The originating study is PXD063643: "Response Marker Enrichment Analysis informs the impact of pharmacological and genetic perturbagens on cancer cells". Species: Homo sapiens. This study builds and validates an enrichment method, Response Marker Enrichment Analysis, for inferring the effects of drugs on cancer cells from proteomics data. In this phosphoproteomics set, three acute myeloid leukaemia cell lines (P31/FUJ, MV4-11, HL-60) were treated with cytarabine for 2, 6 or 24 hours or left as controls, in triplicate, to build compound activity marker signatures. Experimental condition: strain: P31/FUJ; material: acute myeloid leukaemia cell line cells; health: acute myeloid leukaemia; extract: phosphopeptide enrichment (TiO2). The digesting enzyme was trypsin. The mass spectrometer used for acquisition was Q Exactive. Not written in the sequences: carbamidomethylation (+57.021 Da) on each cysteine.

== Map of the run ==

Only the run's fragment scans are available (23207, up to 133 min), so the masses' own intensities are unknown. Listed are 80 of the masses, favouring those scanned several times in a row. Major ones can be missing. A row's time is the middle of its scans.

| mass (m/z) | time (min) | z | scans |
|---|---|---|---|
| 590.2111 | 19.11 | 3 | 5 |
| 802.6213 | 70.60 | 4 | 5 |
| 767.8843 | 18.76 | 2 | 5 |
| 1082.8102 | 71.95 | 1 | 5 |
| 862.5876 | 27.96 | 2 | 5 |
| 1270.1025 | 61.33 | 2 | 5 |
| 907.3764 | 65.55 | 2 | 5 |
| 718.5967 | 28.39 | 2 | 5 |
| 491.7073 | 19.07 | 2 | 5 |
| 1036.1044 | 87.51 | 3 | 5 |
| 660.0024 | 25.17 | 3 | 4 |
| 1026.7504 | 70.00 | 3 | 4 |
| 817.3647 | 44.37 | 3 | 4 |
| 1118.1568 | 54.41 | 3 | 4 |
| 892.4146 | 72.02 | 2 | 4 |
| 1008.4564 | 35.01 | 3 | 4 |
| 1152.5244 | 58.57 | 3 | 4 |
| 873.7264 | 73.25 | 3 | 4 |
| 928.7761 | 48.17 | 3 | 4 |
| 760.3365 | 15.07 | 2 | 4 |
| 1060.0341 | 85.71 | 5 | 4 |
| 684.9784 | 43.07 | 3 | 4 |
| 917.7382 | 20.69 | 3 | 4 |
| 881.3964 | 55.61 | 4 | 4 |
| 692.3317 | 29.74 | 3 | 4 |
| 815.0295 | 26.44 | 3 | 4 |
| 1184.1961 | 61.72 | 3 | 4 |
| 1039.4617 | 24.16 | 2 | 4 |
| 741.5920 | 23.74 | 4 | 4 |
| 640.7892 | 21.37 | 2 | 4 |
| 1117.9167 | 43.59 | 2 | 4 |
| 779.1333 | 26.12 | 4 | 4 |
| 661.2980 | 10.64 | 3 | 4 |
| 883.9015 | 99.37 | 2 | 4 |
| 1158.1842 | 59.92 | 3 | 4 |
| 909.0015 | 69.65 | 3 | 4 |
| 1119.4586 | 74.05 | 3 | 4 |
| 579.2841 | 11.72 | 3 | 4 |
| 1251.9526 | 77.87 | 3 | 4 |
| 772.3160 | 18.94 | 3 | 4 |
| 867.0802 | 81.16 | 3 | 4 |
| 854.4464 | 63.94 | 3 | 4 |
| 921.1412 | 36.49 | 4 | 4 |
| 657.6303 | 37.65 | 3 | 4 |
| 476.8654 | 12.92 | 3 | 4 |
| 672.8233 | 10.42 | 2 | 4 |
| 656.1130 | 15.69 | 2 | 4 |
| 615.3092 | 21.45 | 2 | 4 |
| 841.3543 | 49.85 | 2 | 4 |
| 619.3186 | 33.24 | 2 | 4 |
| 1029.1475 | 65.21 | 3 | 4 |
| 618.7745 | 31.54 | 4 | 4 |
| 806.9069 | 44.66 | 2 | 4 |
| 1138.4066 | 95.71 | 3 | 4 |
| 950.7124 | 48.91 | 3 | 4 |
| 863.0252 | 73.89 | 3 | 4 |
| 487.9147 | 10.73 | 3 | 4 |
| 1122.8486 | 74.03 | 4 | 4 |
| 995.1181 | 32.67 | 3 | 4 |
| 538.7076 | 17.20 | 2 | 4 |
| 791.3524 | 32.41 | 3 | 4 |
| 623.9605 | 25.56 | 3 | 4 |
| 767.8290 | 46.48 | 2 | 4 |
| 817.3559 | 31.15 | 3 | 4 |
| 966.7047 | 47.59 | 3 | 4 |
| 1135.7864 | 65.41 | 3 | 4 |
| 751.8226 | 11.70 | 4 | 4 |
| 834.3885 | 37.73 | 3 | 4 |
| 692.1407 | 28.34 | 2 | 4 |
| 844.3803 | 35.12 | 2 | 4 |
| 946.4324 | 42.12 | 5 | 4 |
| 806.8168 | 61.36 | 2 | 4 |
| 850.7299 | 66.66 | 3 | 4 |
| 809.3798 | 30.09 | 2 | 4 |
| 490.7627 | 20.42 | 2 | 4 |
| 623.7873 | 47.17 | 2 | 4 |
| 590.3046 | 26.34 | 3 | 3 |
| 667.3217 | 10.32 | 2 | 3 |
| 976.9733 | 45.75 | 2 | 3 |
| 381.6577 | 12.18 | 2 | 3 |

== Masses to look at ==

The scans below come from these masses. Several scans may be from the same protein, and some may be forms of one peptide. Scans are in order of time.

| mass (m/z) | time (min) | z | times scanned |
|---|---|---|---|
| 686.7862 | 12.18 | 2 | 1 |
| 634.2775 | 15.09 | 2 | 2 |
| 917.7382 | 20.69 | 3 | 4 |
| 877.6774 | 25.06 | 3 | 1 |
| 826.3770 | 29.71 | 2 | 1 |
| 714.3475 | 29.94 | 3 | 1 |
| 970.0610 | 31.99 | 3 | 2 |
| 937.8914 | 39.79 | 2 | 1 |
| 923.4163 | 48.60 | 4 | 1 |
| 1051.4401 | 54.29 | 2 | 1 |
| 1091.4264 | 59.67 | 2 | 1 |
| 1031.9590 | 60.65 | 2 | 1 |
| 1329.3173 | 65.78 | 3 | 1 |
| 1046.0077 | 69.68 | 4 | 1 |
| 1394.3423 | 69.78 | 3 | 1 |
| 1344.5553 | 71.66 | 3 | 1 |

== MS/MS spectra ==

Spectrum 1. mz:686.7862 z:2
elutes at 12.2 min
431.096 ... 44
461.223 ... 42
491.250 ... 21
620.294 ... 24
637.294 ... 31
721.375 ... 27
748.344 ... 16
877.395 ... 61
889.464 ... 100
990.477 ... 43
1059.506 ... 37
Matched peaks: 491.250 = y4; 620.294 = y5; 748.344 = y6; 877.395 = y7; 990.477 = y8; 1059.506 = y9-H3PO4
Interpretation: SQS(+79.97)IEQESQEK [possible] or S(+79.97)QSIEQESQEK [unlikely]
Same sequence; the site is what is uncertain.

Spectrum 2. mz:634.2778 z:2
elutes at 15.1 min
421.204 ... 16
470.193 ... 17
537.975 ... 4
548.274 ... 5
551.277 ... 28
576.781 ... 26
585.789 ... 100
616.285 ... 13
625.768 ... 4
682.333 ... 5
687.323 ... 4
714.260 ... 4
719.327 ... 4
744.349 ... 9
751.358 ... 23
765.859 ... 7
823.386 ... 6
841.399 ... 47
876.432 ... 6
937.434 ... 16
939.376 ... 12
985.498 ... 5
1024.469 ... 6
Matched peaks: none made
Interpretation: unknown

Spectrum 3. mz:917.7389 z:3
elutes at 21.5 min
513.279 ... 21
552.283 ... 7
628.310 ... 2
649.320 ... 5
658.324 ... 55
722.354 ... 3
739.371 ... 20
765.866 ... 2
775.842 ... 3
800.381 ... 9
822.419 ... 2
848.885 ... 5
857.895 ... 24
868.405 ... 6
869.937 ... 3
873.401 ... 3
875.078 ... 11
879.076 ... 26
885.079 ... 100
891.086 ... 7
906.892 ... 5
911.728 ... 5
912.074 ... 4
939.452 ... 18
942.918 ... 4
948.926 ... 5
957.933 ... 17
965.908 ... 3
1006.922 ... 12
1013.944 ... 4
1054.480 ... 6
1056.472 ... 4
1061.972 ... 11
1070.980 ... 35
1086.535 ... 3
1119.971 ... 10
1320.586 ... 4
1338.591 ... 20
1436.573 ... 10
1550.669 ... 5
Matched peaks: 513.279 = y5; 552.283 = b10 2+; 628.310 = b5; 649.320 = b12-H2O 2+; 658.324 = b12 2+; 722.354 = b14 2+; 739.371 = y7; 765.866 = b15 2+; 775.842 = y16-H3PO4 2+; 800.381 = b16-H3PO4 2+; 822.419 = b7; 857.895 = b17-H3PO4 2+; 868.405 = y8; 885.079 = precursor-H3PO4 3+; 906.892 = b17 2+; 911.728 = precursor-H2O 3+; 912.074 = precursor-NH3 3+; 939.452 = y9; 957.933 = b19-H3PO4 2+; 1006.922 = b19 2+; 1054.480 = y10; 1070.980 = b21-H3PO4 2+; 1086.535 = b10-NH3; 1119.971 = b21 2+; 1338.591 = y14-H3PO4; 1436.573 = y14; 1550.669 = y16-H3PO4
Interpretation: RREEGPPPPSPDGASS(+79.97)DAEPEPPSGR [likely] or RREEGPPPPSPDGAS(+79.97)SDAEPEPPSGR [unlikely]
Same sequence; the site is what is uncertain.

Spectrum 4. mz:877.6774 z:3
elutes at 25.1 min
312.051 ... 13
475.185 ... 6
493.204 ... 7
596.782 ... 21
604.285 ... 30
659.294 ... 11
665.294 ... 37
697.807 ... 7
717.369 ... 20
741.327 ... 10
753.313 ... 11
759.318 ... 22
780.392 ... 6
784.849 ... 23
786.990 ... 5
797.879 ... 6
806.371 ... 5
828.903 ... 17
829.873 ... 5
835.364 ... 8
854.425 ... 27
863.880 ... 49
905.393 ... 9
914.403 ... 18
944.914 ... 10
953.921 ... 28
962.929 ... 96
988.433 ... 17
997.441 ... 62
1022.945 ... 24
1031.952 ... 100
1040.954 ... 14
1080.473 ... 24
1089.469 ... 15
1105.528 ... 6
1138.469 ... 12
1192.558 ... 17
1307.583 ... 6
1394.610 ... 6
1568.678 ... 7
Matched peaks: 596.782 = y11 2+; 604.285 = y5; 697.807 = y13 2+; 717.369 = y6; 741.327 = y14 2+; 759.318 = y22 3+; 784.849 = y15 2+; 835.364 = y16 2+; 854.425 = y7; 863.880 = y17 2+; 905.393 = y18-H2O 2+; 914.403 = y18 2+; 953.921 = y19-H2O 2+; 962.929 = y19 2+; 997.441 = y20-H3PO4 2+; 1040.954 = y21-H3PO4 2+; 1105.528 = y10; 1138.469 = y22 2+; 1192.558 = y11; 1307.583 = y12; 1394.610 = y13; 1568.678 = y15
Interpretation: SST(+79.97)PSS(+79.97)PTGTSSSDSGGHHIGWGER [possible] or SS(+79.97)TPSS(+79.97)PTGTSSSDSGGHHIGWGER [unlikely] or S(+79.97)STPSS(+79.97)PTGTSSSDSGGHHIGWGER [unlikely]
Same sequence; the site is what is uncertain.

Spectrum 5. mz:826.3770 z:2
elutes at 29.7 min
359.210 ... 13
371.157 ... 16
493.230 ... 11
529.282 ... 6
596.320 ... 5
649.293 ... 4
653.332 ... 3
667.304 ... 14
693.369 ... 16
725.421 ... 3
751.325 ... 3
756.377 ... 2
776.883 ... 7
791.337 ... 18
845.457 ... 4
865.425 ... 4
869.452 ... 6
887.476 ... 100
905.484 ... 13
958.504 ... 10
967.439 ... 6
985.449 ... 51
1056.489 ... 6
Matched peaks: 359.210 = y3; 371.157 = b4; 493.230 = y9 2+; 596.320 = y6-H3PO4; 649.293 = b7-H2O; 667.304 = b7; 693.369 = y7-H3PO4; 791.337 = y7; 887.476 = y9-H3PO4; 958.504 = y10-H3PO4; 967.439 = y9-H2O; 985.449 = y9; 1056.489 = y10
Interpretation: (+42.01)-AEAGPQAPPPPGT(+79.97)PSR [probable] or (+42.01)-AEAGPQAPPPPGTPS(+79.97)R [unlikely]
Same sequence; the site is what is uncertain.

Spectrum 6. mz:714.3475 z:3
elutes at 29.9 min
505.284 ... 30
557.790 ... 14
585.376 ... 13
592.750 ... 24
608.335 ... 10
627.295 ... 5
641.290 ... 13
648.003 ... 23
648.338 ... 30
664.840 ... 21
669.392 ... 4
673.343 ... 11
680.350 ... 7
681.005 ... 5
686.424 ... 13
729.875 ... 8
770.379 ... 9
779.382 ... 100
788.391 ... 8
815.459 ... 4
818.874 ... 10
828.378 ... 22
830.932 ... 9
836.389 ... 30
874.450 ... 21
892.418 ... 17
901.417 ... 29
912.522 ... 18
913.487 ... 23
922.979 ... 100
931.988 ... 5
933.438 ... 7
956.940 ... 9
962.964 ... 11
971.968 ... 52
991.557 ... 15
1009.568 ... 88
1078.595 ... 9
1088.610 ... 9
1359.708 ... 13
Matched peaks: 505.284 = y9 2+; 585.376 = y5; 608.335 = y11-H3PO4 2+; 669.392 = y6-NH3; 680.350 = y13-H3PO4 2+; 686.424 = y6; 729.875 = y14-H3PO4 2+; 815.459 = y7; 830.932 = y16-H3PO4 2+; 874.450 = y17-H3PO4 2+; 912.522 = y8; 922.979 = y18-H3PO4 2+; 933.438 = b18 2+; 962.964 = y18-H2O 2+; 971.968 = y18 2+; 991.557 = y9-H2O; 1009.568 = y9; 1078.595 = y10-H3PO4; 1359.708 = y13-H3PO4
Interpretation: TPPSTTVGSHS(+79.97)PPETPVLTR [probable]

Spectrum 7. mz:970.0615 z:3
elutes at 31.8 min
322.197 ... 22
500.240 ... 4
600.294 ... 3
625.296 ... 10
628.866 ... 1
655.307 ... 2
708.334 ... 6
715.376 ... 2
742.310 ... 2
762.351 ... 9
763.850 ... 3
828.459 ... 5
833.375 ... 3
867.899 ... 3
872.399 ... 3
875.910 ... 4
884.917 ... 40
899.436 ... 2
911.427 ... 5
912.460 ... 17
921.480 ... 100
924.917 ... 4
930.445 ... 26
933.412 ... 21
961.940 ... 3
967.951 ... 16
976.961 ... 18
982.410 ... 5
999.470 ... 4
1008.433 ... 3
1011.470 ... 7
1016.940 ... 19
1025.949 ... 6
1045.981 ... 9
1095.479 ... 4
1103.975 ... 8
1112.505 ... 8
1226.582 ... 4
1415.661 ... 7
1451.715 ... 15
Matched peaks: 500.240 = y9-H3PO4 2+; 600.294 = y11-H3PO4 2+; 625.296 = y5; 708.334 = y13-H3PO4 2+; 762.351 = y6; 884.917 = y16-H3PO4 2+; 930.445 = y8; 976.961 = y18-H3PO4 2+; 999.470 = y9-H3PO4; 1016.940 = y18-H2O 2+; 1025.949 = y18 2+; 1103.975 = y20-H3PO4 2+; 1415.661 = y13-H3PO4
Interpretation: VDSSTNSS(+79.97)PSPQQSESLS(+79.97)PAHTSDFR [likely] or VDSSTNS(+79.97)SPSPQQSESLS(+79.97)PAHTSDFR [unlikely]
Same sequence; the site is what is uncertain.

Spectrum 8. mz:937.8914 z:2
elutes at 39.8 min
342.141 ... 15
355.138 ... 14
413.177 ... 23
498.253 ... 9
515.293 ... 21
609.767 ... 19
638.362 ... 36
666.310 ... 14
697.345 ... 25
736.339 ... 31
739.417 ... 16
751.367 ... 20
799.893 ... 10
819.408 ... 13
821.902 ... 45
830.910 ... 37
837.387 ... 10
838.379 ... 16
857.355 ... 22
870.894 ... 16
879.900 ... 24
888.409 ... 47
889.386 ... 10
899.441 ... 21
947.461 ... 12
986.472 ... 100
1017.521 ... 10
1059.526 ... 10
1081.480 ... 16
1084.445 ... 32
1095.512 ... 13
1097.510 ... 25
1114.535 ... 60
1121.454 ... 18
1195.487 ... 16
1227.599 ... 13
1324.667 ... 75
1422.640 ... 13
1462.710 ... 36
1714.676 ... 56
Matched peaks: 638.362 = y6-H3PO4; 736.339 = y6; 739.417 = y7-H3PO4; 837.387 = y7; 838.379 = y15-H3PO4 2+; 899.441 = y8-H3PO4; 986.472 = y9-H3PO4; 1084.445 = y9; 1114.535 = y10-H3PO4; 1121.454 = b10-H2O; 1195.487 = y10-NH3; 1227.599 = y11-H3PO4; 1324.667 = y12-H3PO4; 1422.640 = y12
Interpretation: TPSS(+79.97)PLQSCTPSLS(+79.97)PR [possible] or TPSS(+79.97)PLQSCTPS(+79.97)LSPR [unlikely] or TPS(+79.97)SPLQSCTPSLS(+79.97)PR [unlikely] or T(+79.97)PSSPLQSCTPSLS(+79.97)PR [unlikely]
Same sequence; the site is what is uncertain.

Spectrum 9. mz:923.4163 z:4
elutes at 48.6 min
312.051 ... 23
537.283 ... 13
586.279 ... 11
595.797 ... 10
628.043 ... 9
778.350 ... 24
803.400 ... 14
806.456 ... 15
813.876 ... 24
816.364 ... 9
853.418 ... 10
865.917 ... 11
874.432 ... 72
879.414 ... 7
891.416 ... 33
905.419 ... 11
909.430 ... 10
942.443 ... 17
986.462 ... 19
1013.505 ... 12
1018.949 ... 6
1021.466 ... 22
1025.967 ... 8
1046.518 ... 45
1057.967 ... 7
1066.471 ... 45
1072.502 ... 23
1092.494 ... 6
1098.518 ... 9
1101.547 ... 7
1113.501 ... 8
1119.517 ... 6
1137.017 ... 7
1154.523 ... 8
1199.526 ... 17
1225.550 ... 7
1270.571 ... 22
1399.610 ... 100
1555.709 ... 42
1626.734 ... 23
Matched peaks: 595.797 = b13-H3PO4 2+; 778.350 = y15 2+; 813.876 = y16 2+; 816.364 = b16-H2O 2+; 891.416 = y8-NH3; 942.443 = y19 2+; 1021.466 = y21 2+; 1154.523 = y10; 1199.526 = b12-H2O; 1225.550 = y11; 1270.571 = b13-H2O; 1399.610 = y13; 1555.709 = y15; 1626.734 = y16
Interpretation: EAGSGPARQS(+79.97)PVAMETASTGVAGVSSAMDHTFSTTSK [possible] or EAGS(+79.97)GPARQSPVAMETASTGVAGVSSAMDHTFSTTSK [unlikely]
Same sequence; the site is what is uncertain.

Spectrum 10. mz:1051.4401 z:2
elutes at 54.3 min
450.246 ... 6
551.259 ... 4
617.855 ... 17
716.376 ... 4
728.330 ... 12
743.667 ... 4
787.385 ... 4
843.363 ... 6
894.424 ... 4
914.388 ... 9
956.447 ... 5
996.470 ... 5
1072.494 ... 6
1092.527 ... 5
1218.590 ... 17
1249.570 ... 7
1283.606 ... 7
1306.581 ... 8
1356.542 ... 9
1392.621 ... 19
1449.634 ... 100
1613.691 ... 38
Matched peaks: 450.246 = y3; 728.330 = y5; 843.363 = y6; 956.447 = y7; 1356.542 = b13-H2O; 1392.621 = y11; 1449.634 = y12
Interpretation: SAAEMYGSSFDLDYDFQR [probable]

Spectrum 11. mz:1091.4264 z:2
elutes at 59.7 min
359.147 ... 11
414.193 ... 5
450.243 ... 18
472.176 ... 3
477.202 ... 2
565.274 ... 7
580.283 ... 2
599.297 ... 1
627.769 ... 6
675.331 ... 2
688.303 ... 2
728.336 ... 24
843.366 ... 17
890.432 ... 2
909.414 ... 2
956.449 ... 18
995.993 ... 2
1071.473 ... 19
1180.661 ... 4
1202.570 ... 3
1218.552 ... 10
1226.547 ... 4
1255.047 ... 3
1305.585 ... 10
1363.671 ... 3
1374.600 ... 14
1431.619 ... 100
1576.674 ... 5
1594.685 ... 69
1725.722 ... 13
Relative to scan 10, the neutral mass is about 79.97 Da heavier. Recurring here: scan 10's y3, y5, y6 and y7.
Matched peaks: 450.243 = y3; 565.274 = y4; 728.336 = y5; 843.366 = y6; 956.449 = y7; 1071.473 = y8; 1218.552 = y9; 1305.585 = y10; 1374.600 = y11-H3PO4; 1431.619 = y12-H3PO4; 1594.685 = y13-H3PO4; 1725.722 = y14-H3PO4
Interpretation: SAAEMYGS(+79.97)SFDLDYDFQR [probable] or SAAEMYGSS(+79.97)FDLDYDFQR [unlikely]
Same sequence; the site is what is uncertain.

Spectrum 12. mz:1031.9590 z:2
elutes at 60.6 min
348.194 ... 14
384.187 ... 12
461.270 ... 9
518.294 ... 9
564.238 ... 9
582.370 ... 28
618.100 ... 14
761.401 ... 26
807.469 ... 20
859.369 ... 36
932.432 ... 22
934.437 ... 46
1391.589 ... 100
Matched peaks: 348.194 = b3; 461.270 = b4; 518.294 = y4; 932.432 = y8; 1391.589 = y13-H3PO4
Interpretation: VTFLIGDSMS(+79.97)PDSDTELR [likely] or VTFLIGDS(+79.97)MSPDSDTELR [unlikely]
Same sequence; the site is what is uncertain.

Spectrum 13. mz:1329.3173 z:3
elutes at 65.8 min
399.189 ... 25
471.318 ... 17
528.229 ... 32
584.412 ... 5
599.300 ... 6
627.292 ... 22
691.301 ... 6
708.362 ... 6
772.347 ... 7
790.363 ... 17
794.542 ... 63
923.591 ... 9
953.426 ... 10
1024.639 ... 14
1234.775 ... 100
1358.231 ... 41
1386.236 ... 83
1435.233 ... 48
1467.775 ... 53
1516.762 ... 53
Matched peaks: 399.189 = int(PTAE); 528.229 = int(PTAEE); 584.412 = y5; 794.542 = y7; 923.591 = y8; 953.426 = b8; 1024.639 = y9; 1234.775 = y11; 1386.236 = y25-H3PO4 2+; 1435.233 = y25 2+; 1467.775 = y26-H3PO4 2+; 1516.762 = y26 2+
Interpretation: YYPTAEEVYGPEVETIVQEEDT(+79.97)QPLTEPIIKPVK at M+1 [unlikely] or YYPTAEEVYGPEVET(+79.97)IVQEEDTQPLTEPIIKPVK at M+1 [unlikely]
Same sequence; the site is what is uncertain.

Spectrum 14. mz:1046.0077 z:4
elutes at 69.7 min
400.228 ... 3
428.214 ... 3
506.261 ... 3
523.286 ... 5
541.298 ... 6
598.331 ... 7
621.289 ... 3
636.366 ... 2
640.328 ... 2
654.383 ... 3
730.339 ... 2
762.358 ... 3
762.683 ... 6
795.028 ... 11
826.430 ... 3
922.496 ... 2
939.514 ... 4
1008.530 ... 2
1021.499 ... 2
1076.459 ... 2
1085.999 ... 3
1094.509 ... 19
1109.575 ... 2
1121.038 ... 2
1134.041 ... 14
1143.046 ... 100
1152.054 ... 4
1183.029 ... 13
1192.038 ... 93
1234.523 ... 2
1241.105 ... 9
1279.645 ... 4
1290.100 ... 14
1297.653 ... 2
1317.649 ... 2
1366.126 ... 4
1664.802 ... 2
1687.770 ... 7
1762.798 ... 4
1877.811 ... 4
Matched peaks: 400.228 = y3; 428.214 = b4; 506.261 = int(PPPVD); 523.286 = b5-H2O; 541.298 = b5; 598.331 = y5; 621.289 = int(PPPVDD); 636.366 = b6-H2O; 654.383 = b6; 762.683 = y20 3+; 795.028 = y21 3+; 826.430 = b8; 922.496 = b9-NH3; 939.514 = b9; 1008.530 = b10-H2O; 1076.459 = y9; 1109.575 = b11-H2O; 1143.046 = y21-H3PO4 2+; 1183.029 = y21-H2O 2+; 1192.038 = y21 2+; 1234.523 = y11; 1241.105 = y23-H3PO4 2+; 1290.100 = y23 2+; 1297.653 = b13-H2O; 1664.802 = y15-H3PO4; 1762.798 = y15; 1877.811 = y16
Interpretation: EALNIIGDISTSTVSTPVPPPVDDTWLQSASSHS(+79.97)PTPQR [possible] or EALNIIGDISTSTVSTPVPPPVDDTWLQSASS(+79.97)HSPTPQR [unlikely] or EALNIIGDISTSTVSTPVPPPVDDTWLQSAS(+79.97)SHSPTPQR [unlikely]
Same sequence; the site is what is uncertain.

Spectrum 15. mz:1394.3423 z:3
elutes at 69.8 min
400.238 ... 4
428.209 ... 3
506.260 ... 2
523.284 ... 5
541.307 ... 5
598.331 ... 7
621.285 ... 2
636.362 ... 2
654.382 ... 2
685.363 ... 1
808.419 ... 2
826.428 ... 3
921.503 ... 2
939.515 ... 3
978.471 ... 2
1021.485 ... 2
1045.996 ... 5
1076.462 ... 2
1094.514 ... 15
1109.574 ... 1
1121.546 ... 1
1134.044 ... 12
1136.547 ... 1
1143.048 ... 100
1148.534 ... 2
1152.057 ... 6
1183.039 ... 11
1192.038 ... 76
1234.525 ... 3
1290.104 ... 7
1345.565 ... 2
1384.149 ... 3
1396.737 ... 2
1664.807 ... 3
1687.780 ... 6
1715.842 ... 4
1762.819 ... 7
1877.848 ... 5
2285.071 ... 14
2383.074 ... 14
Matched peaks: 400.238 = y3; 428.209 = b4; 506.260 = int(PPPVD); 523.284 = b5-H2O; 541.307 = b5; 598.331 = y5; 621.285 = int(PPPVDD); 636.362 = b6-H2O; 654.382 = b6; 685.363 = y6; 808.419 = b8-H2O; 826.428 = b8; 921.503 = b9-H2O; 939.515 = b9; 978.471 = y9-H3PO4; 1045.996 = y19-H3PO4 2+; 1076.462 = y9; 1094.514 = y20-H3PO4 2+; 1109.574 = b11-H2O; 1136.547 = y11-H3PO4; 1143.048 = y21-H3PO4 2+; 1183.039 = y21-H2O 2+; 1192.038 = y21 2+; 1234.525 = y11; 1290.104 = y23 2+; 1345.565 = y12-NH3; 1384.149 = y25 2+; 1396.737 = b14-H2O; 1664.807 = y15-H3PO4; 1762.819 = y15; 1877.848 = y16; 2285.071 = y21-H3PO4; 2383.074 = y21
Interpretation: EALNIIGDISTSTVSTPVPPPVDDTWLQSAS(+79.97)SHSPTPQR [possible] or EALNIIGDISTSTVSTPVPPPVDDTWLQSASS(+79.97)HSPTPQR [possible]
Same sequence; the site is what is uncertain.

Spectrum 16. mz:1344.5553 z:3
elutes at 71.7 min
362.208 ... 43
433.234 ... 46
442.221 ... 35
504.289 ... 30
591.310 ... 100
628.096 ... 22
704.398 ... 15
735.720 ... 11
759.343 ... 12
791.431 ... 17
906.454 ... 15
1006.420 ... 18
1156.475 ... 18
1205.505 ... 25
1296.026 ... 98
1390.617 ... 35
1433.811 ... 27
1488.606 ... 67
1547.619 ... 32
Matched peaks: 362.208 = y3; 433.234 = y4; 504.289 = y5; 591.310 = y6; 704.398 = y7; 791.431 = y8; 906.454 = y9; 1006.420 = b10-H2O; 1205.505 = y12-H3PO4; 1390.617 = y14-H3PO4; 1488.606 = y14
Interpretation: SQSEESASAFSADDLMSIDLAEQMANDS(+79.97)DDSISAATNK [possible]

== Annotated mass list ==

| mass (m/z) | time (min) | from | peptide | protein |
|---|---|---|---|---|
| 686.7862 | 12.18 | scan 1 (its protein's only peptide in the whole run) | SQS(+79.97)IEQESQEK (site uncertain) | PRPF38B (rests on one peptide) |
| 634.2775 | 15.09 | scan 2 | unknown | - |
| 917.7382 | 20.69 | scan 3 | RREEGPPPPSPDGASS(+79.97)DAEPEPPSGR (site uncertain) | SMC4 |
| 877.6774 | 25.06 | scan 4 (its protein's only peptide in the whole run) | SST(+79.97)PSS(+79.97)PTGTSSSDSGGHHIGWGER (site uncertain) | PHKA2 (rests on one peptide) |
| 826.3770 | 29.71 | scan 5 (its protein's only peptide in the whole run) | (+42.01)-AEAGPQAPPPPGT(+79.97)PSR (site uncertain) | E2F4 (rests on one peptide) |
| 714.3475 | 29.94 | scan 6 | TPPSTTVGSHS(+79.97)PPETPVLTR | ZMYND8 |
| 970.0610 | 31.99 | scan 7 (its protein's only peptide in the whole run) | VDSSTNSS(+79.97)PSPQQSESLS(+79.97)PAHTSDFR (uncertain) | BCL7B, if the peptide is right (rests on one peptide) |
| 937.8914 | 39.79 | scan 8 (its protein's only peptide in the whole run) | TPSS(+79.97)PLQSCTPSLS(+79.97)PR (site uncertain) | ACD (rests on one peptide) |
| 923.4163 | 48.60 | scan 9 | EAGSGPARQS(+79.97)PVAMETASTGVAGVSSAMDHTFSTTSK (uncertain) | RTN1, if the peptide is right |
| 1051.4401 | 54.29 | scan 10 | SAAEMYGSSFDLDYDFQR | a variant or close relative of HNRNPC |
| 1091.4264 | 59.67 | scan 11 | SAAEMYGS(+79.97)SFDLDYDFQR (site uncertain) | a variant or close relative of HNRNPC |
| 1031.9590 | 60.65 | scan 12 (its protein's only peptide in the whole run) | VTFLIGDSMS(+79.97)PDSDTELR (site uncertain) | FNIP1 (rests on one peptide) |
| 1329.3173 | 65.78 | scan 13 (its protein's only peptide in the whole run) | YYPTAEEVYGPEVETIVQEEDT(+79.97)QPLTEPIIKPVK at M+1 (only a guess) | EFTUD2, if the peptide is right (rests on one peptide) |
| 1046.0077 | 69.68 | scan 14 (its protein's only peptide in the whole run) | EALNIIGDISTSTVSTPVPPPVDDTWLQSASSHS(+79.97)PTPQR (site uncertain) | DNM2 (rests on one peptide) |
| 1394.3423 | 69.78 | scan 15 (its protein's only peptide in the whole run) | EALNIIGDISTSTVSTPVPPPVDDTWLQSAS(+79.97)SHSPTPQR (site uncertain) | DNM2 (rests on one peptide) |
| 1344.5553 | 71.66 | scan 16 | SQSEESASAFSADDLMSIDLAEQMANDS(+79.97)DDSISAATNK (uncertain) | MRE11, if the peptide is right |